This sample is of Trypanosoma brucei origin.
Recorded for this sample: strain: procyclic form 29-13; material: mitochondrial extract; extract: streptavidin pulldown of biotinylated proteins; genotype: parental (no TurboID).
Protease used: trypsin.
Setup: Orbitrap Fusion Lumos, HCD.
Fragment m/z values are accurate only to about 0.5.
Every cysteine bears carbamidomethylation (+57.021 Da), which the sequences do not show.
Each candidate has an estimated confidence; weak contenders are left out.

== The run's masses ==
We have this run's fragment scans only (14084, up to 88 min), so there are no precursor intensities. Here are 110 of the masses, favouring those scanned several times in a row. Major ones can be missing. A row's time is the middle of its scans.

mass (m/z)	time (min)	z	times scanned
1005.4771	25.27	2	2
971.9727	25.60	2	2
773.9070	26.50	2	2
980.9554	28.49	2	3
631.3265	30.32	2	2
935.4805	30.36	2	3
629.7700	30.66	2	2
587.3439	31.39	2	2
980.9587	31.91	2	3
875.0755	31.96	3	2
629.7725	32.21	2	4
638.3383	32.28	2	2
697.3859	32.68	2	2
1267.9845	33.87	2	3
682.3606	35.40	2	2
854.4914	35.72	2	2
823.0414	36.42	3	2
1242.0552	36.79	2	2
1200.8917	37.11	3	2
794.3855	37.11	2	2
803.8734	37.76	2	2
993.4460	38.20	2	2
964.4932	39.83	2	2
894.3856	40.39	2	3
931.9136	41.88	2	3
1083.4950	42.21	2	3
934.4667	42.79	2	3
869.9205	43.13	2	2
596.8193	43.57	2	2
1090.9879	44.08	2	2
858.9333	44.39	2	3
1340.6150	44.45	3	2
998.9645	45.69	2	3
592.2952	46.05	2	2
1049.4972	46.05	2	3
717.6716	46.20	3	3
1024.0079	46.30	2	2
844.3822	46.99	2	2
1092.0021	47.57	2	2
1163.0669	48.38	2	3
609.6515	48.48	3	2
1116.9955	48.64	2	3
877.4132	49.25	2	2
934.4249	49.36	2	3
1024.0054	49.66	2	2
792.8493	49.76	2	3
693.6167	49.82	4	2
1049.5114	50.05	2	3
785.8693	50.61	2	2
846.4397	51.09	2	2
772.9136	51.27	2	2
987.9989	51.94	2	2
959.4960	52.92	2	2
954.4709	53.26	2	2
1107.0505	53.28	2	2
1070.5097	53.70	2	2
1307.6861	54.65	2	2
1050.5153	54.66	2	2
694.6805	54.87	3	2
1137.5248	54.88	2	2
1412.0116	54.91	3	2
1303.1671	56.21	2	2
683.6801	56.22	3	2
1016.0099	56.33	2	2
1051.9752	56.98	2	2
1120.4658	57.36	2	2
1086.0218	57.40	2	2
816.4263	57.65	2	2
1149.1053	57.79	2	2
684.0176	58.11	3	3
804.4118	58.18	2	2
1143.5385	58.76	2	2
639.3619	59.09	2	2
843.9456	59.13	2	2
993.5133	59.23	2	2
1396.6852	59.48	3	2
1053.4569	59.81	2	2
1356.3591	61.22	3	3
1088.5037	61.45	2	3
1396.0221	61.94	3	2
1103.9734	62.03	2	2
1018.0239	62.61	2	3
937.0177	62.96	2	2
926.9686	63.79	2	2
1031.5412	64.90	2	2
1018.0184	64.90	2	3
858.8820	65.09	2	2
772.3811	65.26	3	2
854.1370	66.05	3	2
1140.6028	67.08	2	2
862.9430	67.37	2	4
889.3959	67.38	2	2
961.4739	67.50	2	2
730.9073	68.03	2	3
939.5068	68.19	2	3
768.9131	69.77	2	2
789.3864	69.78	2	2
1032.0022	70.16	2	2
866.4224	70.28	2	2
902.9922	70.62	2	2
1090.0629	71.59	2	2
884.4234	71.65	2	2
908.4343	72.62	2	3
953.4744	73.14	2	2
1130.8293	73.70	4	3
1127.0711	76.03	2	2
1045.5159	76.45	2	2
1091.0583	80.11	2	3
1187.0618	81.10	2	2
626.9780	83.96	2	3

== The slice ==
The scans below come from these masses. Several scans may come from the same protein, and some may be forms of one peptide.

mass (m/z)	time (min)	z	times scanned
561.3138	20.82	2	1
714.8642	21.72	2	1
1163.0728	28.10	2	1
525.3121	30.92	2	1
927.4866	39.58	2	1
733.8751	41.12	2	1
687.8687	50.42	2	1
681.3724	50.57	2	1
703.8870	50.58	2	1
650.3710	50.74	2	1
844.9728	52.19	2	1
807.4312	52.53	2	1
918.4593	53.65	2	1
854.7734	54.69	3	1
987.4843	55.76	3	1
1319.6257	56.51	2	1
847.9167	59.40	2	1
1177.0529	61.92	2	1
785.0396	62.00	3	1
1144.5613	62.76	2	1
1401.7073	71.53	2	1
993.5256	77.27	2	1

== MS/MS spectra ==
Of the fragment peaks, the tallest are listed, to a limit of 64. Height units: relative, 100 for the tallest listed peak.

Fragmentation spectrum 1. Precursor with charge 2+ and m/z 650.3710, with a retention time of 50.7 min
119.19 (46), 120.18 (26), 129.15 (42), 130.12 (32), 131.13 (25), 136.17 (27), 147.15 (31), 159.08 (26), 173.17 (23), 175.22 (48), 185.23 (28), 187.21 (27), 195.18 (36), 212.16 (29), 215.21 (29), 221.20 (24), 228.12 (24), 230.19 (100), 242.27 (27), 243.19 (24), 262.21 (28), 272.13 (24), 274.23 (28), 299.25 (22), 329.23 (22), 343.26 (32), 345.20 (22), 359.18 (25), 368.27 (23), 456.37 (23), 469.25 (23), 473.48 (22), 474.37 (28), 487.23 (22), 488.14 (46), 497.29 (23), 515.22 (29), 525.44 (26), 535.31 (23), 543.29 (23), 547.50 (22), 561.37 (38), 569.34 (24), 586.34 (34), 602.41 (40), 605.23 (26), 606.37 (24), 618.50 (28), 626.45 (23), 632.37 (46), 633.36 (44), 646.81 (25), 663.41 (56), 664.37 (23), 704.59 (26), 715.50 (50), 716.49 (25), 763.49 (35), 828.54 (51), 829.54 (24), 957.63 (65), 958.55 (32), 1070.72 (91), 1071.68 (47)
Peak annotations: 175.22 (y1 +R) | 274.23 (y2 +V) | 474.37 (y4 +AE) | 602.41 (y5 +Q) | 715.50 (y6 +L) | 828.54 (y7 +L) | 957.63 (y8 +E) | 1070.72 (y9 +L) | 230.19 (b2 +TQ) | 343.26 (b3 +L) | 456.37 (y4-H2O) | 212.16 (b2-H2O) | 716.49 (y6 13C) | 829.54 (y7 13C) | 958.55 (y8 13C) | 1071.68 (y9 13C)
Interpretation: TQLELLQAEVR
Certainty: 0.99
Source protein: ODAD1 central coiled coil region domain-containing protein (Tb05.1P6.560, Q57ZQ9)

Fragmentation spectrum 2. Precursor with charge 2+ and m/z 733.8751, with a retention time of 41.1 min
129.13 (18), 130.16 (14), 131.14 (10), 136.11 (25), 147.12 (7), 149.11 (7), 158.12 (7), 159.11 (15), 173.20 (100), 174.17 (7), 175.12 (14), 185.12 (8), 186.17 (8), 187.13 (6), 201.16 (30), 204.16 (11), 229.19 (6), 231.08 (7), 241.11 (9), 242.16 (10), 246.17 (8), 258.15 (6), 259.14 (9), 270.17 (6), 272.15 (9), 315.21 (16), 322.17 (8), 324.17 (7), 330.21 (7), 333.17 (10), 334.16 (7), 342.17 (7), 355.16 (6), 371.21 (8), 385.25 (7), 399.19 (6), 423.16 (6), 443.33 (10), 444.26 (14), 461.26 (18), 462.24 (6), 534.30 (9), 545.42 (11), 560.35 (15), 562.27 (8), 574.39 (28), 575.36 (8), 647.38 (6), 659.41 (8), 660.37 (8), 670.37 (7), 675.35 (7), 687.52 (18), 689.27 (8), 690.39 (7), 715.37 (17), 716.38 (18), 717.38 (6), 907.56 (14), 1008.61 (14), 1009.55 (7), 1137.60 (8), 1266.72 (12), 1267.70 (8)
Peak annotations: 147.12 (y1 +K) | 204.16 (y2 +G) | 333.17 (y3 +E) | 461.26 (y4 +Q) | 574.39 (y5 +L) | 687.52 (y6 +I) | 907.56 (y8 +GY) | 1008.61 (y9 +T) | 1137.60 (y10 +E) | 1266.72 (y11 +E) | 201.16 (b2 +TV) | 330.21 (b3 +E) | 560.35 (b5 +ET) | 129.13 (y1-H2O) | 186.17 (y2-H2O) | 315.21 (y3-H2O) | 443.33 (y4-H2O) | 444.26 (y4-NH3) | 670.37 (y6-NH3) | 173.20 (a2) | 136.11 (Imm-Y) | 462.24 (y4 13C) | 575.36 (y5 13C) | 1009.55 (y9 13C) | 1267.70 (y11 13C)
Interpretation: TVEETGYILQEGK
Certainty: 0.99
Source protein: ODAD1 central coiled coil region domain-containing protein (Tb05.1P6.560, Q57ZQ9)

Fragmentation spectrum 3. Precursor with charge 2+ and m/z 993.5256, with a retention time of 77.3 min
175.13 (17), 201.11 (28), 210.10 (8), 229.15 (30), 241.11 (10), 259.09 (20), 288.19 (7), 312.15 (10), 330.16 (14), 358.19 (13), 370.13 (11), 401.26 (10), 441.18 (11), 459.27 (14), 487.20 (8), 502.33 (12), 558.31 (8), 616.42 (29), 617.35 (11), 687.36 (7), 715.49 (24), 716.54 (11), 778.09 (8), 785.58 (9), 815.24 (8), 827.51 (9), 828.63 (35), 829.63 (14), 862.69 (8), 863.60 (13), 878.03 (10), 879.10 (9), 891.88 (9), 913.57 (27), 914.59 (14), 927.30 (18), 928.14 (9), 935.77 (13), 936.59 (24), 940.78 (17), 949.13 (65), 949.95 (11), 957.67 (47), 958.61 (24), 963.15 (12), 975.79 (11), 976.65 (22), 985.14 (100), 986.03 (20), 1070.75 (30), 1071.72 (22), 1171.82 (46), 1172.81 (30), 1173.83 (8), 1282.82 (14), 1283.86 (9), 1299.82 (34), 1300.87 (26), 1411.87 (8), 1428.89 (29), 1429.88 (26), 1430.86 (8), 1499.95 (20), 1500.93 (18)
Peak annotations: 175.13 (y1 +R) | 288.19 (y2 +I) | 401.26 (y3 +L) | 502.33 (y4 +T) | 616.42 (y5 +N) | 715.49 (y6 +V) | 828.63 (y7 +L) | 957.67 (y8 +E) | 1070.75 (y9 +L) | 1171.82 (y10 +T) | 1299.82 (y11 +Q) | 1428.89 (y12 +E) | 1499.95 (y13 +A) | 229.15 (b2 +VE) | 358.19 (b3 +E) | 487.20 (b4 +E) | 558.31 (b5 +A) | 687.36 (b6 +E) | 1282.82 (y11-NH3) | 1411.87 (y12-NH3) | 201.11 (a2) | 330.16 (a3) | 459.27 (a4) | 617.35 (y5 13C) | 716.54 (y6 13C) | 829.63 (y7 13C) | 958.61 (y8 13C) | 1071.72 (y9 13C) | 1172.81 (y10 13C) | 1283.86 (y11-NH3 13C) | 1300.87 (y11 13C) | 1429.88 (y12 13C) | 1500.93 (y13 13C)
Interpretation: VEEEAEQTLELVNTLIR
Certainty: 0.99
Source protein: Uncharacterized protein (Tb08.10K10.780, Q57YR1)

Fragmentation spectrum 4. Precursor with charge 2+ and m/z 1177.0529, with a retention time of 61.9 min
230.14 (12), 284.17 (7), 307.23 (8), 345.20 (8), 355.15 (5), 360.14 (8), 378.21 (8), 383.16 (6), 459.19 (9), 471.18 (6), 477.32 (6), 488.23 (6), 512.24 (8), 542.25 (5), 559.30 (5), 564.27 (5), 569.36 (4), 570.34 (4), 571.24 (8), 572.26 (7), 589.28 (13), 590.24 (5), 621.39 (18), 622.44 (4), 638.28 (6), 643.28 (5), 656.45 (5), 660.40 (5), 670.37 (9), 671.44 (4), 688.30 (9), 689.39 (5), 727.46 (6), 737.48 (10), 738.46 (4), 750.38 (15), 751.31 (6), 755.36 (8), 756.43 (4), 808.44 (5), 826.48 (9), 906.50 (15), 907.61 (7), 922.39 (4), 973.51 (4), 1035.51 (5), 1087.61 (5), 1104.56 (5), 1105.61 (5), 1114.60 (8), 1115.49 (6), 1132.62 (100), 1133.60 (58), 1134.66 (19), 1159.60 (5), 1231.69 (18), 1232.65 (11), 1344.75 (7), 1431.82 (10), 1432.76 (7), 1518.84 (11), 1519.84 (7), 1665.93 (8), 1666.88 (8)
Peak annotations: 307.23 (y2 +CK) | 378.21 (y3 +A) | 477.32 (y4 +V) | 564.27 (y5 +S) | 621.39 (y6 +G) | 750.38 (y7 +E) | 906.50 (y9 +GV) | 1035.51 (y10 +E) | 1132.62 (y11 +P) | 1231.69 (y12 +V) | 1344.75 (y13 +L) | 1431.82 (y14 +S) | 1518.84 (y15 +S) | 1665.93 (y16 +F) | 230.14 (b2 +TQ) | 345.20 (b3 +D) | 589.28 (b5 +ED) | 688.30 (b6 +V) | 922.39 (b8 +FS) | 360.14 (y3-H2O) | 459.19 (y4-H2O) | 1114.60 (y11-H2O) | 571.24 (b5-H2O) | 670.37 (b6-H2O) | 1104.56 (b10-H2O) | 1105.61 (b10-NH3) | 660.40 (a6) | 590.24 (b5 13C) | 622.44 (y6 13C) | 689.39 (b6 13C) | 751.31 (y7 13C) | 907.61 (y9 13C) | 1133.60 (y11 13C) | 1232.65 (y12 13C) | 1432.76 (y14 13C) | 1519.84 (y15 13C) | 1666.88 (y16 13C)
Interpretation: TQDEDVFSSLVPEGVEGSVACK
Certainty: 0.99
Source protein: Inosine-5'-monophosphate dehydrogenase (Tb05.1P6.110, Q57ZS7)

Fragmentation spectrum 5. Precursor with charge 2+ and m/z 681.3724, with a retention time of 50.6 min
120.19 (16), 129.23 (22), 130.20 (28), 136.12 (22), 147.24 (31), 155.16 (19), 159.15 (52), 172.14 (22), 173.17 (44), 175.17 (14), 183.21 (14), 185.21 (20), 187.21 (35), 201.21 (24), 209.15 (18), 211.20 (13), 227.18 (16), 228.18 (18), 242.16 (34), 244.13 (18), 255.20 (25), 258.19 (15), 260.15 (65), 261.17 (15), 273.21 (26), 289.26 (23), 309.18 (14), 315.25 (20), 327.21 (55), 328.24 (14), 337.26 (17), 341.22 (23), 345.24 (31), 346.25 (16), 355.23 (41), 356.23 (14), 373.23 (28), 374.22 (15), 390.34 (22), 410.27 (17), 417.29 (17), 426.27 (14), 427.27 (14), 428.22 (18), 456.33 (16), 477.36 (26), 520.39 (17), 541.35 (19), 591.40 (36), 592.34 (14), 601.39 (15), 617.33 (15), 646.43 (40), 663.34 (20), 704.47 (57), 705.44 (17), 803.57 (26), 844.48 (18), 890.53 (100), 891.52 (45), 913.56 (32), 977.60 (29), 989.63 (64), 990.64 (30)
Peak annotations: 147.24 (y1 +K) | 289.26 (y3 +AA) | 390.34 (y4 +T) | 477.36 (y5 +S) | 591.40 (y6 +N) | 704.47 (y7 +L) | 803.57 (y8 +V) | 890.53 (y9 +S) | 989.63 (y10 +V) | 173.17 (b2 +GD) | 260.15 (b3 +S) | 373.23 (b4 +I) | 129.23 (y1-H2O) | 130.20 (y1-NH3) | 201.21 (y2-NH3) | 155.16 (b2-H2O) | 242.16 (b3-H2O) | 355.23 (b4-H2O) | 541.35 (b6-H2O) | 345.24 (a4) | 356.23 (b4-H2O 13C) | 592.34 (y6 13C) | 705.44 (y7 13C) | 891.52 (y9 13C) | 990.64 (y10 13C)
Interpretation: GDSIVSVLNSTAAK
Certainty: 0.99
Source protein: ODAD1 central coiled coil region domain-containing protein (Tb05.1P6.560, Q57ZQ9)

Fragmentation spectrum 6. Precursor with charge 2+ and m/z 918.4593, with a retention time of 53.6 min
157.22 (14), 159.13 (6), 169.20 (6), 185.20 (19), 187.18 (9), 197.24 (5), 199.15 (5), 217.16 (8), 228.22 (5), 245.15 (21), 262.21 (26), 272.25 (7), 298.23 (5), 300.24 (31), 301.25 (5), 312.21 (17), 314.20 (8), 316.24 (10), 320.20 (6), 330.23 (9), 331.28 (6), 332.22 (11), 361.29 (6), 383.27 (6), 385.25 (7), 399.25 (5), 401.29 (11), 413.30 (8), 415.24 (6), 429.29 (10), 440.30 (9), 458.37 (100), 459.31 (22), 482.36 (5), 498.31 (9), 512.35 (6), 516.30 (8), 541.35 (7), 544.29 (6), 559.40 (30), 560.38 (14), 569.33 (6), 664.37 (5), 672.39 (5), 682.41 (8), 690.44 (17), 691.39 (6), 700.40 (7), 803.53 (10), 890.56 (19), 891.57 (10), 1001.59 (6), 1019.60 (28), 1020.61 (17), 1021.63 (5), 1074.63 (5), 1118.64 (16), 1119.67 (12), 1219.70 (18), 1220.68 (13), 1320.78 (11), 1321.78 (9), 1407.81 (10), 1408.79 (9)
Peak annotations: 262.21 (y2 +DK) | 361.29 (y3 +V) | 458.37 (y4 +P) | 559.40 (y5 +T) | 690.44 (y6 +M) | 803.53 (y7 +L) | 890.56 (y8 +S) | 1019.60 (y9 +E) | 1118.64 (y10 +V) | 1219.70 (y11 +T) | 1320.78 (y12 +T) | 1407.81 (y13 +S) | 185.20 (b2 +LA) | 300.24 (b3 +D) | 429.29 (b4 +E) | 516.30 (b5 +S) | 245.15 (y2-NH3) | 440.30 (y4-H2O) | 541.35 (y5-H2O) | 672.39 (y6-H2O) | 1001.59 (y9-H2O) | 498.31 (b5-H2O) | 700.40 (b7-H2O) | 157.22 (a2) | 272.25 (a3) | 401.29 (a4) | 459.31 (y4 13C) | 560.38 (y5 13C) | 691.39 (y6 13C) | 891.57 (y8 13C) | 1020.61 (y9 13C) | 1119.67 (y10 13C) | 1220.68 (y11 13C) | 1321.78 (y12 13C) | 1408.79 (y13 13C)
Interpretation: LADESTTVESLMTPVDK
Certainty: 0.99
Source protein: Inosine-5'-monophosphate dehydrogenase (Tb05.1P6.110, Q57ZS7)

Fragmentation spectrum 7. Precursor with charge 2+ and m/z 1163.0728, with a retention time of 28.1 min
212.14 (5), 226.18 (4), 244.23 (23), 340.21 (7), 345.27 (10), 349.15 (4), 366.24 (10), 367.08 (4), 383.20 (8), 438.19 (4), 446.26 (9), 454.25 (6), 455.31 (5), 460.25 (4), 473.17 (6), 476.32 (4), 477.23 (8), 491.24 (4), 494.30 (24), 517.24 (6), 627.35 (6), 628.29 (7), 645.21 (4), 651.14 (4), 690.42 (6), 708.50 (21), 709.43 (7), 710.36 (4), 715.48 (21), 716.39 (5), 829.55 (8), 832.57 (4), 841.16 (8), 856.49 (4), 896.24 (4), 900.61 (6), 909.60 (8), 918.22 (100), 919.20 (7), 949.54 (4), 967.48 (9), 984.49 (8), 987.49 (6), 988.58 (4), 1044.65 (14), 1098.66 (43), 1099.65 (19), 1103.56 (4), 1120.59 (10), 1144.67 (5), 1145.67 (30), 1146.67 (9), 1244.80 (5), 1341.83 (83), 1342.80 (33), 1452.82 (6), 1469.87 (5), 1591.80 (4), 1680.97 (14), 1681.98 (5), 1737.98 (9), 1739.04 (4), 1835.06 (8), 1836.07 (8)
Peak annotations: 244.23 (y2 +PK) | 345.27 (y3 +T) | 446.26 (y4 +T) | 517.24 (y5 +A) | 715.48 (y7 +PT) | 829.55 (y8 +N) | 900.61 (y9 +A) | 987.49 (y10 +S) | 1044.65 (y11 +G) | 1145.67 (y12 +T) | 1244.80 (y13 +V) | 1341.83 (y14 +P) | 1469.87 (y15 +Q) | 1680.97 (y17 +PN) | 841.16 (y17++) | 1737.98 (y18 +G) | 1835.06 (y19 +P) | 918.22 (y19++) | 491.24 (b5) | 856.49 (b9) | 984.49 (b10 +Q) | 226.18 (y2-H2O) | 1452.82 (y15-NH3) | 473.17 (b5-H2O) | 627.35 (b7-H2O) | 628.29 (b7-NH3) | 967.48 (b10-NH3) | 716.39 (y7 13C) | 988.58 (y10 13C) | 1146.67 (y12 13C) | 1342.80 (y14 13C) | 1681.98 (y17 13C) | 1739.04 (y18 13C) | 1836.07 (y19 13C)
Interpretation: TSSTNPGPNQPVTGSANPTATTPK
Certainty: 0.99
Source protein: Uncharacterized protein (Tb08.10K10.780, Q57YR1)

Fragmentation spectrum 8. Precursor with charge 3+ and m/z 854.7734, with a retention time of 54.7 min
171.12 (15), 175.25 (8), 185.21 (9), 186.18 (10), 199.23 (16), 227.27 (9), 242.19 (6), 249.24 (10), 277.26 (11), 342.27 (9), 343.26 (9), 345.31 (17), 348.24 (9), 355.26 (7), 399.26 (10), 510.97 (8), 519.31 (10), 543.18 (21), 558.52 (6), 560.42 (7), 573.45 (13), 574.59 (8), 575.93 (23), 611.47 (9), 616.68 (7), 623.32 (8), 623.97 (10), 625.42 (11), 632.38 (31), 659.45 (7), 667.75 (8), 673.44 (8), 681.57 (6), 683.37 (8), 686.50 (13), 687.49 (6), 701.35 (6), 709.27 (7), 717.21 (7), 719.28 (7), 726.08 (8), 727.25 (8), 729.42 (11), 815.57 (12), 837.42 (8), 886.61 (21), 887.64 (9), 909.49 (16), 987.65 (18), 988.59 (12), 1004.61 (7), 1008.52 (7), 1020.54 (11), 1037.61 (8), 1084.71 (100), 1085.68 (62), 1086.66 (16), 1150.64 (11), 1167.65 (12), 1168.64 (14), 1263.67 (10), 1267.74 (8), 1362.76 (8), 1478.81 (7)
Peak annotations: 175.25 (y1 +R) | 345.31 (y3 +AV) | 573.45 (y5 +LD) | 686.50 (y6 +I) | 815.57 (y7 +E) | 886.61 (y8 +A) | 987.65 (y9 +T) | 1084.71 (y10 +P) | 543.18 (y10++) | 171.12 (b2 +AV) | 729.42 (b7) | 558.52 (b10++ +KEE) | 683.37 (b12++ +YS) | 1478.81 (b13 +I) | 1267.74 (y12-NH3) | 1037.61 (y18-H2O++) | 701.35 (a7) | 687.49 (y6 13C) | 887.64 (y8 13C) | 988.59 (y9 13C) | 1085.68 (y10 13C)
Interpretation: AVGKDEEKEEYSIPTAEILDAVR
Certainty: 0.99
Source protein: Uncharacterized protein (Tb08.10K10.780, Q57YR1)

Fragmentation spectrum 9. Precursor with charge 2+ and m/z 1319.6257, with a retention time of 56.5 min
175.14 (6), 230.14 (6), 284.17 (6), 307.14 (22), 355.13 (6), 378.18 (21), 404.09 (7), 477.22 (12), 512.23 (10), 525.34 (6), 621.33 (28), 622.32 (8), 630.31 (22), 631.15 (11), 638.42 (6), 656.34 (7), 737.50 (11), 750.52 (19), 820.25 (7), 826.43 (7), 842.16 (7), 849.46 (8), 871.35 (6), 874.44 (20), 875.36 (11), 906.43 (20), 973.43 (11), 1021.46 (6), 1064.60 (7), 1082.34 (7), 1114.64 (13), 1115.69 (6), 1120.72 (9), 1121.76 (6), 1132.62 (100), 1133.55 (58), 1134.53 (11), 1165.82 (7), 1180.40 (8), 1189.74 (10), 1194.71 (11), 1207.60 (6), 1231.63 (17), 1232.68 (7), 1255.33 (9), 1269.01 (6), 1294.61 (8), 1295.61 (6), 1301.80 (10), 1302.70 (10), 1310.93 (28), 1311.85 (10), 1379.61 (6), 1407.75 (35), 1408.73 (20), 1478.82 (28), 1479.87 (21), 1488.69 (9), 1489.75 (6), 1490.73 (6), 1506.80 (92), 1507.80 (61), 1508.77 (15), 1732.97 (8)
Against scan 4, this peptide measures about 285.15 Da heavier. Recurring here: that scan's y2, y3, y4, y6, y7, y9, y11 and y12. Moved by the same mass: that scan's b3 to 630.31 (b5 here), b5 to 874.44 (b7 here), b6 to 973.43 (b8 here), b8 to 1207.60 (b10 here), y5 to 849.46 (y8 here).
Peak annotations: 307.14 (y2 +CK) | 378.18 (y3 +A) | 477.22 (y4 +V) | 621.33 (y6 +GS) | 750.52 (y7 +E) | 849.46 (y8 +V) | 906.43 (y9 +G) | 1132.62 (y11 +PE) | 1231.63 (y12 +V) | 1255.33 (y23++) | 630.31 (b5) | 874.44 (b7 +ED) | 973.43 (b8 +V) | 1207.60 (b10 +FS) | 1294.61 (b11 +S) | 1407.75 (b12 +L) | 1506.80 (b13 +V) | 1732.97 (b15 +PE) | 1114.64 (y11-H2O) | 1488.69 (b13-H2O) | 1379.61 (a12) | 1310.93 (prec-H2O++) | 622.32 (y6 13C) | 631.15 (b5 13C) | 875.36 (b7 13C) | 1115.69 (y11-H2O 13C) | 1133.55 (y11 13C) | 1232.68 (y12 13C) | 1295.61 (b11 13C) | 1408.73 (b12 13C) | 1507.80 (b13 13C)
Interpretation: ERTQDEDVFSSLVPEGVEGSVACK
Certainty: 0.99
Source protein: Inosine-5'-monophosphate dehydrogenase (Tb05.1P6.110, Q57ZS7)

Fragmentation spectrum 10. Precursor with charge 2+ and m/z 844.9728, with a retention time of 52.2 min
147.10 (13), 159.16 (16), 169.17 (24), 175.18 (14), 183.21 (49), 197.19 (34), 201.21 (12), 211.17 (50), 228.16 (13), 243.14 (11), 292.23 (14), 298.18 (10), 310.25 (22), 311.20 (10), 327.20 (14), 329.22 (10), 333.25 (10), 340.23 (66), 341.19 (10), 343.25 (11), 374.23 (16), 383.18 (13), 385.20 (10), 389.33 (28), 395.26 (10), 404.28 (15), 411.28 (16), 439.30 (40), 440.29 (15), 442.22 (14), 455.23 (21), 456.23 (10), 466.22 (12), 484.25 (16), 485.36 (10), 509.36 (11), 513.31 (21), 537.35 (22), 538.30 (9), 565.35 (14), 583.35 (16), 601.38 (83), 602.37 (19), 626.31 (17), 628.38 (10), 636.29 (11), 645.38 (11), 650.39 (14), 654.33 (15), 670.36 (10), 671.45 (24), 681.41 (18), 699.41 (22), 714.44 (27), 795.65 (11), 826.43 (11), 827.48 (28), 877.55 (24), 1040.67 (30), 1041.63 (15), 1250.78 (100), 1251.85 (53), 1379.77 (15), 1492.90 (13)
Peak annotations: 147.10 (y1 +K) | 389.33 (y4 +GGK) | 601.38 (y6 +PD) | 714.44 (y7 +L) | 877.55 (y8 +Y) | 1040.67 (y9 +Y) | 1250.78 (y11 +PI) | 1379.77 (y12 +E) | 1492.90 (y13 +L) | 795.65 (y14++ +P) | 197.19 (b2 +VP) | 310.25 (b3 +L) | 439.30 (b4 +E) | 583.35 (y6-H2O) | 292.23 (b3-H2O) | 169.17 (a2) | 411.28 (a4) | 440.29 (b4 13C) | 602.37 (y6 13C) | 1041.63 (y9 13C) | 1251.85 (y11 13C)
Interpretation: VPLEPIYYLPDGGKK
Certainty: 0.99
Source protein: Uncharacterized protein (Tb04.1D20.520, Q57Y08)

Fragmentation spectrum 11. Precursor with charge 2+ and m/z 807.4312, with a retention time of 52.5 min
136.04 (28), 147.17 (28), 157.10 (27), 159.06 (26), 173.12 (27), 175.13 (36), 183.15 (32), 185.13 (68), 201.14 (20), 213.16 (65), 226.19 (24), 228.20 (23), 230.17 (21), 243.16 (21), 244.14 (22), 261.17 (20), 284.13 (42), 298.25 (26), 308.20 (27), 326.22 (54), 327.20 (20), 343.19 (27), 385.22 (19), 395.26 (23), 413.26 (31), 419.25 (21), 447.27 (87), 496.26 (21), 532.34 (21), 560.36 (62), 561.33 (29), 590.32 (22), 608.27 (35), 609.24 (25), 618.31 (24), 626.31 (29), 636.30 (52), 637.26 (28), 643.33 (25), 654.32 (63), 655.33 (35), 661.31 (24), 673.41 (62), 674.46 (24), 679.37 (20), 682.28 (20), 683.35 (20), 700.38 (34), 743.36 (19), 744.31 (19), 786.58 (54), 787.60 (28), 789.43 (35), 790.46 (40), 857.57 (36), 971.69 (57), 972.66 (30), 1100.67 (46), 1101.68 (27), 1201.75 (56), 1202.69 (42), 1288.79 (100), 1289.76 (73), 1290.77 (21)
Peak annotations: 175.13 (y1 +R) | 447.27 (y4 +SNA) | 560.36 (y5 +L) | 673.41 (y6 +I) | 786.58 (y7 +I) | 857.57 (y8 +A) | 971.69 (y9 +N) | 1100.67 (y10 +E) | 1201.75 (y11 +T) | 1288.79 (y12 +S) | 213.16 (b2 +DP) | 326.22 (b3 +L) | 413.26 (b4 +S) | 643.33 (b6 +TE) | 157.10 (y1-H2O) | 228.20 (y2-H2O) | 343.19 (y3-NH3) | 308.20 (b3-H2O) | 395.26 (b4-H2O) | 496.26 (b5-H2O) | 626.31 (b6-NH3) | 185.13 (a2) | 298.25 (a3) | 385.22 (a4) | 561.33 (y5 13C) | 674.46 (y6 13C) | 787.60 (y7 13C) | 972.66 (y9 13C) | 1101.68 (y10 13C) | 1202.69 (y11 13C) | 1289.76 (y12 13C)
Interpretation: DPLSTENAIILSNAR
Certainty: 0.99
Source protein: Dynein heavy chain, putative (Tb11.01.0390, Q384K3)

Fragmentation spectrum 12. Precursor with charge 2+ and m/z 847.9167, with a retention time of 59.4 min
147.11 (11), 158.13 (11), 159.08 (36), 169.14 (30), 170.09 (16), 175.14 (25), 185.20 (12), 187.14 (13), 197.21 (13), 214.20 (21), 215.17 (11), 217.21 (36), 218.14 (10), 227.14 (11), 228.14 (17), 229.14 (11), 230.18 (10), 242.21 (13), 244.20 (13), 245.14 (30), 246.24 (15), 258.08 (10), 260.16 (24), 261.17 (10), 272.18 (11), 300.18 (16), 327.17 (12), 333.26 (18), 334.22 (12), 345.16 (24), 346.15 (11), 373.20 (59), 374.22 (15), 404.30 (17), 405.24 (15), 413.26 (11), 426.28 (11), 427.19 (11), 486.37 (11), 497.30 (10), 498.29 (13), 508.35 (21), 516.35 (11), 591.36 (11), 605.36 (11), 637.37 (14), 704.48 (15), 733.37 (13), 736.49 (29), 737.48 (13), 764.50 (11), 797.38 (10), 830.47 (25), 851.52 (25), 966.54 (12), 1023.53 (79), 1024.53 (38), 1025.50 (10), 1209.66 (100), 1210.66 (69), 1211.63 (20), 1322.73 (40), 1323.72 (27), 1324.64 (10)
Peak annotations: 175.14 (y1 +R) | 246.24 (y2 +A) | 508.35 (y4 +YV) | 637.37 (y5 +E) | 736.49 (y6 +V) | 851.52 (y7 +D) | 426.28 (y7++) | 966.54 (y8 +D) | 1023.53 (y9 +G) | 1209.66 (y10 +W) | 605.36 (y10++) | 1322.73 (y11 +I) | 245.14 (b2 +LM) | 373.20 (b3 +Q) | 486.37 (b4 +I) | 158.13 (y1-NH3) | 227.14 (b2-H2O) | 217.21 (a2) | 228.14 (y2-H2O or b2-NH3) | 345.16 (a3 or y3) | 159.08 (Imm-W) | 374.22 (b3 13C) | 737.48 (y6 13C) | 1024.53 (y9 13C) | 1210.66 (y10 13C) | 1323.72 (y11 13C)
Interpretation: LMQIWGDDVEYVAR
Certainty: 0.99
Source protein: Multidrug resistance protein A (Tb08.26N11.730, Q581W6)

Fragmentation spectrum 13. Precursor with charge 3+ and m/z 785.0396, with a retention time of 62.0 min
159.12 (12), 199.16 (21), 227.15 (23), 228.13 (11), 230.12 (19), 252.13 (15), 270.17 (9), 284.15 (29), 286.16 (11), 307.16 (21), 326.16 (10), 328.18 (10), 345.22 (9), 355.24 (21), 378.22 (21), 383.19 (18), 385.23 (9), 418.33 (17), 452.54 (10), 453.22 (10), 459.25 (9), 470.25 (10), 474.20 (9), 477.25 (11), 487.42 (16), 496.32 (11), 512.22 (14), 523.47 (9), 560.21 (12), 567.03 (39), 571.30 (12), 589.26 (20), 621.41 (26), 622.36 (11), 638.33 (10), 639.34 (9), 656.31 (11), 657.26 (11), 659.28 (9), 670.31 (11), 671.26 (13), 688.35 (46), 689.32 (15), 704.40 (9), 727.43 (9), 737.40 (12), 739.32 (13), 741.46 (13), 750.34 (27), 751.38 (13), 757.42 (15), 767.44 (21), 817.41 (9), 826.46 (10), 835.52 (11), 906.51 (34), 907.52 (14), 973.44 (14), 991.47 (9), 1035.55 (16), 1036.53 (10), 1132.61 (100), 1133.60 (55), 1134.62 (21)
Same neutral mass as scan 4, in a different charge state and at about the same time. The peaks in common include scan 4's y2, y3, y4, y6, y7, y9, y10 and y11.
Peak annotations: 307.16 (y2 +CK) | 378.22 (y3 +A) | 477.25 (y4 +V) | 621.41 (y6 +GS) | 750.34 (y7 +E) | 906.51 (y9 +GV) | 1035.55 (y10 +E) | 1132.61 (y11 +P) | 567.03 (y11++) | 230.12 (b2 +TQ) | 345.22 (b3 +D) | 474.20 (b4 +E) | 589.26 (b5 +D) | 688.35 (b6 +V) | 835.52 (b7 +F) | 459.25 (y4-H2O) | 328.18 (b3-NH3) | 571.30 (b5-H2O) | 670.31 (b6-H2O) | 671.26 (b6-NH3) | 817.41 (b7-H2O) | 991.47 (b9-H2O) | 622.36 (y6 13C) | 689.32 (b6 13C) | 751.38 (y7 13C) | 907.52 (y9 13C) | 1036.53 (y10 13C) | 1133.60 (y11 13C)
Interpretation: TQDEDVFSSLVPEGVEGSVACK
Certainty: 0.99
Source protein: Inosine-5'-monophosphate dehydrogenase (Tb05.1P6.110, Q57ZS7)

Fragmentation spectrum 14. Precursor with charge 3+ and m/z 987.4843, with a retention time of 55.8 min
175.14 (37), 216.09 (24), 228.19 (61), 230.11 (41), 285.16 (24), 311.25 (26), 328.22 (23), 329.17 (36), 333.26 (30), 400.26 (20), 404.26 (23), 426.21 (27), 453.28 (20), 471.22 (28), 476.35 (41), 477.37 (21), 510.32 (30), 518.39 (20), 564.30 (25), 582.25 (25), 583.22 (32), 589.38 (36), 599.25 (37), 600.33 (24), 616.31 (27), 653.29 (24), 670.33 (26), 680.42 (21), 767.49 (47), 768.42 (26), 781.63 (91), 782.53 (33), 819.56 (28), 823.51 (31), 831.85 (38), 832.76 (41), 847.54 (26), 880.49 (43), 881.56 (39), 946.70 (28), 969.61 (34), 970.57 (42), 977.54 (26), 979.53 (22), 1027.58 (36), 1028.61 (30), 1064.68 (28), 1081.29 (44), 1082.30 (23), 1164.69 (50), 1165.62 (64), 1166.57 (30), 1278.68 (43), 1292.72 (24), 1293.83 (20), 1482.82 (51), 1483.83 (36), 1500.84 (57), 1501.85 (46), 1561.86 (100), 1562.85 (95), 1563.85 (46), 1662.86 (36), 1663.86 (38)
Peak annotations: 175.14 (y1 +R) | 453.28 (y3 +YD) | 510.32 (y4 +G) | 680.42 (y6 +AV) | 767.49 (y7 +S) | 880.49 (y8 +I) | 1027.58 (y9 +F) | 1164.69 (y10 +H) | 1292.72 (y11 +Q) | 1561.86 (y14 +PTA) | 781.63 (y14++) | 1662.86 (y15 +T) | 831.85 (y15++) | 1081.29 (y20++) | 616.31 (b6) | 471.22 (b5-NH3) | 599.25 (b6-NH3) | 670.33 (b7-NH3) | 768.42 (y7 13C) | 1028.61 (y9 13C) | 1293.83 (y11 13C) | 1562.85 (y14 13C) | 1663.86 (y15 13C)
Interpretation: SGNDNQALGNVEVTPTAQHFISAVGYDR
Certainty: 0.99
Source protein: Glycosylphosphatidylinositol (GPI) anchor, putative (Tb04.29M18.520, Q583K1)

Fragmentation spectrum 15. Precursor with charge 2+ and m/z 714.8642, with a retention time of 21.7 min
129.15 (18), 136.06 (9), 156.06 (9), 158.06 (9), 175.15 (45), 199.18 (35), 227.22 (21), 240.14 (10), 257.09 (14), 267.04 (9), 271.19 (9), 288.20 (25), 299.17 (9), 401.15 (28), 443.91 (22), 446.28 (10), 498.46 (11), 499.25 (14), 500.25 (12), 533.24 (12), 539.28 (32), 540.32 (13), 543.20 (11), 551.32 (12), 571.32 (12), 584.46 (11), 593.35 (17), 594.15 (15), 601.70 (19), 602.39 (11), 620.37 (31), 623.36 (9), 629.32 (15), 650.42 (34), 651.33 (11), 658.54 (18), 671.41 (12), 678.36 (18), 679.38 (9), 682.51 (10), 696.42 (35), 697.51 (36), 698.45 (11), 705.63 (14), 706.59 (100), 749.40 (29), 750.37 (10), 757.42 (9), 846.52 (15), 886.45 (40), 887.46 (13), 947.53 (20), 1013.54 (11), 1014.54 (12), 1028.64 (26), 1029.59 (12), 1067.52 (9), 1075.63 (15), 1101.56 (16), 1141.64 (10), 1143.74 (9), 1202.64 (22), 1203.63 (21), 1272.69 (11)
Peak annotations: 175.15 (y1 +R) | 288.20 (y2 +L) | 1028.64 (y8) | 1143.74 (y9 +D) | 1272.69 (y10 +E) | 401.15 (b3 +RED) | 500.25 (b4 +V) | 629.32 (b5 +E) | 757.42 (b6 +Q) | 1013.54 (b8 +QQ) | 1141.64 (b9 +Q) | 571.32 (b9++) | 271.19 (y2-NH3) | 129.15 (a1) | 1029.59 (y8 13C)
Interpretation: REDVEQQQQLR
Certainty: 0.99
Source protein: ODAD1 central coiled coil region domain-containing protein (Tb05.1P6.560, Q57ZQ9)

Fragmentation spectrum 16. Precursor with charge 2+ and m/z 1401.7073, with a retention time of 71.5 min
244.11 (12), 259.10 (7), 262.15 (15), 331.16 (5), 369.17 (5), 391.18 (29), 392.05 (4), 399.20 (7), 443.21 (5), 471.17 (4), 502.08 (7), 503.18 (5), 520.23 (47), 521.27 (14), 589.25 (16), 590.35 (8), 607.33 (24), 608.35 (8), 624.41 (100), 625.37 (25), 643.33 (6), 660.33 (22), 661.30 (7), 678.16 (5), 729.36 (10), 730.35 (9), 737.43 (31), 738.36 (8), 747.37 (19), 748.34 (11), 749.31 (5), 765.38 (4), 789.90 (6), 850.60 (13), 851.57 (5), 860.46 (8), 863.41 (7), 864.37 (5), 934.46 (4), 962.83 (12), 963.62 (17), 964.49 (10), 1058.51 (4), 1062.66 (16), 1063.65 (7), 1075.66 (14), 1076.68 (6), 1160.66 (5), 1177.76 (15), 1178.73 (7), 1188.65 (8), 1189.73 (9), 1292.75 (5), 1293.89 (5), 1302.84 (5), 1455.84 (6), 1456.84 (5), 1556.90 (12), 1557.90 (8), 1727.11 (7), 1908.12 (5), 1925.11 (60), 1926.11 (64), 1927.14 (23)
Peak annotations: 262.15 (y2 +SR) | 399.20 (y3 +H) | 624.41 (y5 +PQ) | 737.43 (y6 +I) | 850.60 (y7 +I) | 963.62 (y8 +L) | 1062.66 (y9 +V) | 1177.76 (y10 +D) | 1292.75 (y11 +D) | 1455.84 (y12 +Y) | 1556.90 (y13 +T) | 1727.11 (y15 +GL) | 1925.11 (y17 +PT) | 391.18 (b3 +[Acetyl]-SFN) | 520.23 (b4 +E) | 607.33 (b5 +S) | 765.38 (b7 +AS) | 244.11 (y2-H2O) | 1160.66 (y10-NH3) | 1908.12 (y17-NH3) | 259.10 (b2-H2O) | 589.25 (b5-H2O) | 660.33 (b6-H2O) | 747.37 (b7-H2O) | 860.46 (b8-H2O) | 1058.51 (b10-H2O) | 392.05 (b3 13C) | 521.27 (b4 13C) | 608.35 (b5 13C) | 625.37 (y5 13C) | 738.36 (y6 13C) | 851.57 (y7 13C) | 964.49 (y8 13C) | 1063.65 (y9 13C) | 1178.73 (y10 13C) | 1456.84 (y12 13C) | 1557.90 (y13 13C) | 1926.11 (y17 13C)
Interpretation: [Acetyl]-SFNESASIPTGLTYDDVLIIPQHSR
Certainty: 0.99
Source protein: Inosine-5'-monophosphate dehydrogenase (Tb05.1P6.110, Q57ZS7)

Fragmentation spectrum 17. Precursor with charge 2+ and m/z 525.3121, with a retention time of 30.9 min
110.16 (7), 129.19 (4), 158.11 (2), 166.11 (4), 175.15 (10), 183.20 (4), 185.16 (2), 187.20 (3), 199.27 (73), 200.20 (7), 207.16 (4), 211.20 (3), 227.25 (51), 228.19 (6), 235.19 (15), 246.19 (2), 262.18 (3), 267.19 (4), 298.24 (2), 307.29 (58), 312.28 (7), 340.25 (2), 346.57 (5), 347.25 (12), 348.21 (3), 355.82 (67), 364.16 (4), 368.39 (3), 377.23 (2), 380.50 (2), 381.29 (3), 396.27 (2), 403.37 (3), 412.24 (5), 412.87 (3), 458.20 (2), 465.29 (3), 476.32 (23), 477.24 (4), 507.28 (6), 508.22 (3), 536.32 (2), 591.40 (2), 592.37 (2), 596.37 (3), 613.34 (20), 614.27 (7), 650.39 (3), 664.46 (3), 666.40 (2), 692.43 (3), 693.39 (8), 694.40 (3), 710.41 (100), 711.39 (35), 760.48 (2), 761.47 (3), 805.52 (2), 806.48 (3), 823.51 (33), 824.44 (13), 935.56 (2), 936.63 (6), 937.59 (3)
Peak annotations: 175.15 (y1 +R) | 246.19 (y2 +A) | 347.25 (y3 +T) | 476.32 (y4 +E) | 613.34 (y5 +H) | 307.29 (y5++) | 710.41 (y6 +P) | 355.82 (y6++) | 823.51 (y7 +L) | 412.24 (y7++) | 936.63 (y8 +I) | 227.25 (b2 +II) | 340.25 (b3 +L) | 158.11 (y1-NH3) | 458.20 (y4-H2O) | 596.37 (y5-NH3) | 692.43 (y6-H2O) | 693.39 (y6-NH3) | 805.52 (y7-H2O) | 806.48 (y7-NH3) | 199.27 (a2) | 312.28 (a3) | 110.16 (Imm-H) | 477.24 (y4 13C) | 614.27 (y5 13C) | 694.40 (y6-NH3 13C) | 711.39 (y6 13C) | 824.44 (y7 13C) | 937.59 (y8 13C)
Interpretation: IILPHETAR
Certainty: 0.99
Source protein: Inosine-5'-monophosphate dehydrogenase (Tb05.1P6.110, Q57ZS7)

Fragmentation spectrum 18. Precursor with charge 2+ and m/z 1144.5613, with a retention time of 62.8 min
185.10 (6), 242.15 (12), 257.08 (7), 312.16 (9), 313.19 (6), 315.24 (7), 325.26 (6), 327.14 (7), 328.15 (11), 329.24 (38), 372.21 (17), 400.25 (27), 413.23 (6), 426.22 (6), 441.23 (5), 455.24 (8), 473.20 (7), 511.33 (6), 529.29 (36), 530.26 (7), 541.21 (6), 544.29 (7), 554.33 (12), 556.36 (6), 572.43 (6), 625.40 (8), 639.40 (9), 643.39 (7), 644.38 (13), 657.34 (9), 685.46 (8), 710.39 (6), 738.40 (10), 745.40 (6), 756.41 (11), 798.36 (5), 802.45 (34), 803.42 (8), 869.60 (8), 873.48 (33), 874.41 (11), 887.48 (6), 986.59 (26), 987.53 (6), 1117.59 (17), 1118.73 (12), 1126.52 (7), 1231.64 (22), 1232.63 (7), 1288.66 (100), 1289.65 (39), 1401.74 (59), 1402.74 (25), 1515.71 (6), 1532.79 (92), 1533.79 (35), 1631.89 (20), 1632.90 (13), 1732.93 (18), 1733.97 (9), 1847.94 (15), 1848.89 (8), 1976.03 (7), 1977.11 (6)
Peak annotations: 329.24 (y3 +PGR) | 400.25 (y4 +A) | 529.29 (y5 +E) | 644.38 (y6 +D) | 745.40 (y7 +T) | 802.45 (y8 +G) | 873.48 (y9 +A) | 986.59 (y10 +L) | 1117.59 (y11 +M) | 1231.64 (y12 +N) | 1288.66 (y13 +G) | 1401.74 (y14 +L) | 1532.79 (y15 +M) | 1631.89 (y16 +V) | 1732.93 (y17 +T) | 1847.94 (y18 +D) | 1976.03 (y20 +GA) | 185.10 (b2 +AI) | 242.15 (b3 +G) | 441.23 (b6 +AGA) | 556.36 (b7 +D) | 657.34 (b8 +T) | 756.41 (b9 +V) | 887.48 (b10 +M) | 312.16 (y3-NH3) | 511.33 (y5-H2O) | 639.40 (b8-H2O) | 738.40 (b9-H2O) | 869.60 (b10-H2O) | 413.23 (a6) | 530.26 (y5 13C) | 803.42 (y8 13C) | 874.41 (y9 13C) | 987.53 (y10 13C) | 1118.73 (y11 13C) | 1232.63 (y12 13C) | 1289.65 (y13 13C) | 1402.74 (y14 13C) | 1533.79 (y15 13C) | 1632.90 (y16 13C) | 1733.97 (y17 13C) | 1848.89 (y18 13C) | 1977.11 (y20 13C)
Interpretation: AIGAGADTVMLGNMLAGTDEAPGR
Certainty: 0.99
Source protein: Inosine-5'-monophosphate dehydrogenase (Tb05.1P6.110, Q57ZS7)

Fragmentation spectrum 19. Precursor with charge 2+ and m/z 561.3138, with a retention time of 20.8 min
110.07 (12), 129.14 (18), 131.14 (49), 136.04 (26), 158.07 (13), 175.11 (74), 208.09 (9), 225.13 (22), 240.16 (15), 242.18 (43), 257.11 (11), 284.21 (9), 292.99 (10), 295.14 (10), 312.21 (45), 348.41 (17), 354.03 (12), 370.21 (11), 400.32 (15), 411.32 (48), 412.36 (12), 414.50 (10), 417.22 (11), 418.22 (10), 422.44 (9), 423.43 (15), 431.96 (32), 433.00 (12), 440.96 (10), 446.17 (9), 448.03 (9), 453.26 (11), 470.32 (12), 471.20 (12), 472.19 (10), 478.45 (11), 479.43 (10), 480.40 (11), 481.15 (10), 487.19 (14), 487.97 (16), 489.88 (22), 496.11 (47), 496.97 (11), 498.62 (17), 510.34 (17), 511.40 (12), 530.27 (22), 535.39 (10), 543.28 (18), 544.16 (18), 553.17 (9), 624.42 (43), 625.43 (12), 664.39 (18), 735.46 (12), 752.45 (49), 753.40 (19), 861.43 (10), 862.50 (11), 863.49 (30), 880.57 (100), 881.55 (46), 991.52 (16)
Peak annotations: 175.11 (y1 +R) | 312.21 (y2 +H) | 411.32 (y3 +V) | 510.34 (y4 +V) | 624.42 (y5 +N) | 752.45 (y6 +Q) | 880.57 (y7 +Q) | 440.96 (y7++) | 242.18 (b2 +LQ) | 370.21 (b3 +Q) | 295.14 (y2-NH3) | 735.46 (y6-NH3) | 863.49 (y7-NH3) | 991.52 (y8-NH3) | 225.13 (b2-NH3) | 470.32 (a4) | 110.07 (Imm-H) | 412.36 (y3 13C) | 625.43 (y5 13C) | 753.40 (y6 13C) | 881.55 (y7 13C)
Interpretation: LQQQNVVHR
Certainty: 0.99
Source protein: ODAD1 central coiled coil region domain-containing protein (Tb05.1P6.560, Q57ZQ9)

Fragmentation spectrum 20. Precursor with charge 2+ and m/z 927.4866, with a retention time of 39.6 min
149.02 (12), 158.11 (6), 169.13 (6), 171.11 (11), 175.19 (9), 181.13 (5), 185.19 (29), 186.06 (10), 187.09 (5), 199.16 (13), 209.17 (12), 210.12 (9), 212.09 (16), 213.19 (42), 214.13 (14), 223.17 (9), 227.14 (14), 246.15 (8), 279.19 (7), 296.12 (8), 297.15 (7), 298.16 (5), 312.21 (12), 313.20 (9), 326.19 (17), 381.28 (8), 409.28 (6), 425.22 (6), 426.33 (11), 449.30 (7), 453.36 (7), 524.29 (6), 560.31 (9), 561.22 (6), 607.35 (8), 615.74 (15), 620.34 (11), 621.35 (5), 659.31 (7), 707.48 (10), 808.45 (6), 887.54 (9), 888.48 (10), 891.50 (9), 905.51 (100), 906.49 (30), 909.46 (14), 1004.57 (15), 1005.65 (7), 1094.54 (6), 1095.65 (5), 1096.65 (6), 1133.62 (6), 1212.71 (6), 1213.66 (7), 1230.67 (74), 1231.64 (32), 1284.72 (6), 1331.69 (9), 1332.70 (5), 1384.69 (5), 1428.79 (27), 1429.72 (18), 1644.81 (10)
Peak annotations: 449.30 (y4) | 620.34 (y6 +GN) | 707.48 (y7 +S) | 808.45 (y8 +T) | 905.51 (y9 +P) | 453.36 (y9++) | 1004.57 (y10 +V) | 1133.62 (y11 +E) | 1230.67 (y12 +P) | 615.74 (y12++) | 1331.69 (y13 +T) | 1428.79 (y14 +P) | 213.19 (b2 +LV) | 312.21 (b3 +V) | 426.33 (b4 +N) | 887.54 (y9-H2O) | 888.48 (y9-NH3) | 1212.71 (y12-H2O) | 1213.66 (y12-NH3) | 409.28 (b4-NH3) | 607.35 (b6-NH3) | 185.19 (a2) | 621.35 (y6 13C) | 906.49 (y9 13C) | 1005.65 (y10 13C) | 1231.64 (y12 13C) | 1332.70 (y13 13C) | 1429.72 (y14 13C)
Interpretation: LVVNPTPEVPTSGNSNTK
Certainty: 0.99
Source protein: Glycosylphosphatidylinositol (GPI) anchor, putative (Tb04.29M18.520, Q583K1)

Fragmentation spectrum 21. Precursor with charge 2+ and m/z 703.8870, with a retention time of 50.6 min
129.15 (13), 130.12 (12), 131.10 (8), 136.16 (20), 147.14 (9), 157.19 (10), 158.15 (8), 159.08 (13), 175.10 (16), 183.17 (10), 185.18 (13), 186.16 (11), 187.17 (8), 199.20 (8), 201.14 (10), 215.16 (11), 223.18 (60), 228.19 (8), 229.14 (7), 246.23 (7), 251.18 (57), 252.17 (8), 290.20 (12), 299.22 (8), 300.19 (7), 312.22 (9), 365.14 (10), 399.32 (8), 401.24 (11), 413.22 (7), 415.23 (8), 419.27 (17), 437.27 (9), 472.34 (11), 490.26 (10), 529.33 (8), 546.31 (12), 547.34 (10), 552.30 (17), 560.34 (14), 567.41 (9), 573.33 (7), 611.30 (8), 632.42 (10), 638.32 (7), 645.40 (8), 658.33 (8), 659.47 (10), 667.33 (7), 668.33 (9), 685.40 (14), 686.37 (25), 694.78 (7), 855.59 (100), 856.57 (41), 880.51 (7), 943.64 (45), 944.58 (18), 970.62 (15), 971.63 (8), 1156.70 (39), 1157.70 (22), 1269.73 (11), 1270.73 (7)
Peak annotations: 175.10 (y1 +R) | 546.31 (y6) | 645.40 (y7 +V) | 855.59 (y9 +PI) | 970.62 (y10 +D) | 1156.70 (y11 +W) | 1269.73 (y12 +L) | 251.18 (b2 +HL) | 437.27 (b3 +W) | 552.30 (b4 +D) | 573.33 (b11++) | 157.19 (y1-H2O) | 401.24 (y4-NH3) | 472.34 (y5-NH3) | 529.33 (y6-NH3) | 419.27 (b3-H2O) | 223.18 (a2) | 694.78 (prec-H2O++) | 159.08 (Imm-W) | 856.57 (y9 13C) | 1157.70 (y11 13C) | 1270.73 (y12 13C)
Interpretation: HLWDPIVGAGVSR
Certainty: 0.99
Source protein: Multidrug resistance protein A (Tb08.26N11.730, Q581W6)

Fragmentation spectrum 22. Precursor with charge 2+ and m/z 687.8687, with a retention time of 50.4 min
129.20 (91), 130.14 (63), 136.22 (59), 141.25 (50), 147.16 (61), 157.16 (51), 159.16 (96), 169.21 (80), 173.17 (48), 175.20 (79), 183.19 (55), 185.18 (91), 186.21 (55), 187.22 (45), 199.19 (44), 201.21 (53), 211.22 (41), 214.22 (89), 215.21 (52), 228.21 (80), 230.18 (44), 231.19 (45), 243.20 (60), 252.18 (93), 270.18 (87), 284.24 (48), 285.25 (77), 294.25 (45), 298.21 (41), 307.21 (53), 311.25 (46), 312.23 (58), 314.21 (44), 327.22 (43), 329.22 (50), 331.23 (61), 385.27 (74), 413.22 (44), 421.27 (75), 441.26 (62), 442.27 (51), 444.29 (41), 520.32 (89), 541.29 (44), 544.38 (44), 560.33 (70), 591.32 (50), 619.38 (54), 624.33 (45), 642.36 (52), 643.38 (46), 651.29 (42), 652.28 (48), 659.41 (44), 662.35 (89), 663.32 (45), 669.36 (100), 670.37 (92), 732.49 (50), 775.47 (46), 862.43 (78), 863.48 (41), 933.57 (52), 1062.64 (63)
Peak annotations: 147.16 (y1 +K) | 307.21 (y2 +C) | 421.27 (y3 +N) | 520.32 (y4 +V) | 619.38 (y5 +V) | 732.49 (y6 +L) | 1062.64 (y9 +GCL) | 157.16 (b2 +VG) | 214.22 (b3 +G) | 129.20 (a2 or y1-H2O)
Interpretation: VGGVGCLLVVNCK
Certainty: 0.99
Source protein: Inosine-5'-monophosphate dehydrogenase (Tb05.1P6.110, Q57ZS7)

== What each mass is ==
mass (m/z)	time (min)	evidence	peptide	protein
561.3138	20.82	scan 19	LQQQNVVHR	Tb05.1P6.560
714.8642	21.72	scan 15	REDVEQQQQLR	Tb05.1P6.560
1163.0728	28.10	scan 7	TSSTNPGPNQPVTGSANPTATTPK	Tb08.10K10.780
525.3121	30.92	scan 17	IILPHETAR	Tb05.1P6.110
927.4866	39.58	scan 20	LVVNPTPEVPTSGNSNTK	Tb04.29M18.520
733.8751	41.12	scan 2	TVEETGYILQEGK	Tb05.1P6.560
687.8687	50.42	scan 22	VGGVGCLLVVNCK	Tb05.1P6.110
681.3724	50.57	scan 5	GDSIVSVLNSTAAK	Tb05.1P6.560
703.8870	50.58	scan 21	HLWDPIVGAGVSR	Tb08.26N11.730
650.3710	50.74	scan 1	TQLELLQAEVR	Tb05.1P6.560
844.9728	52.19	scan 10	VPLEPIYYLPDGGKK	Tb04.1D20.520
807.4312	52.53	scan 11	DPLSTENAIILSNAR	Dynein heavy chain, putative (Q384K3)
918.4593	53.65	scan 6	LADESTTVESLMTPVDK	Tb05.1P6.110
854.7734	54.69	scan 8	AVGKDEEKEEYSIPTAEILDAVR	Tb08.10K10.780
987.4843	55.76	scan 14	SGNDNQALGNVEVTPTAQHFISAVGYDR	Tb04.29M18.520
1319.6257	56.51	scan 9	ERTQDEDVFSSLVPEGVEGSVACK	Tb05.1P6.110
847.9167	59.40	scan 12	LMQIWGDDVEYVAR	Tb08.26N11.730
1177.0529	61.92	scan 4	TQDEDVFSSLVPEGVEGSVACK	Tb05.1P6.110
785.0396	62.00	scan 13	TQDEDVFSSLVPEGVEGSVACK	Tb05.1P6.110
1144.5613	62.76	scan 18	AIGAGADTVMLGNMLAGTDEAPGR	Tb05.1P6.110
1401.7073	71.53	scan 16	[Acetyl]-SFNESASIPTGLTYDDVLIIPQHSR	Tb05.1P6.110
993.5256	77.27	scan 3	VEEEAEQTLELVNTLIR	Tb08.10K10.780

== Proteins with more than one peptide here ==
- Scans 1, 2, 5, 15 and 19: 5 peptides of ODAD1 central coiled coil region domain-containing protein (Tb05.1P6.560, Q57ZQ9). These scans cover residues 22-32, 103-115, 279-289, 349-357 and 470-483 of its 610 residues.
- Scans 3, 7 and 8: 3 peptides of Uncharacterized protein (Tb08.10K10.780, Q57YR1). These scans cover residues 23-69 and 127-143 of its 189 residues.
- Scans 4, 6, 9, 13, 16, 17, 18 and 22: 7 peptides of Inosine-5'-monophosphate dehydrogenase (Tb05.1P6.110, Q57ZS7). These scans cover residues 2-26, 104-112, 124-136, 152-168, 363-386 and 414-437 of its 491 residues.
- Scans 12 and 21: 2 peptides of Multidrug resistance protein A (Tb08.26N11.730, Q581W6). These scans cover residues 59-72 and 133-145 of its 1581 residues.
- Scans 14 and 20: 2 peptides of Glycosylphosphatidylinositol (GPI) anchor, putative (Tb04.29M18.520, Q583K1). These scans cover residues 378-405 and 410-427 of its 686 residues.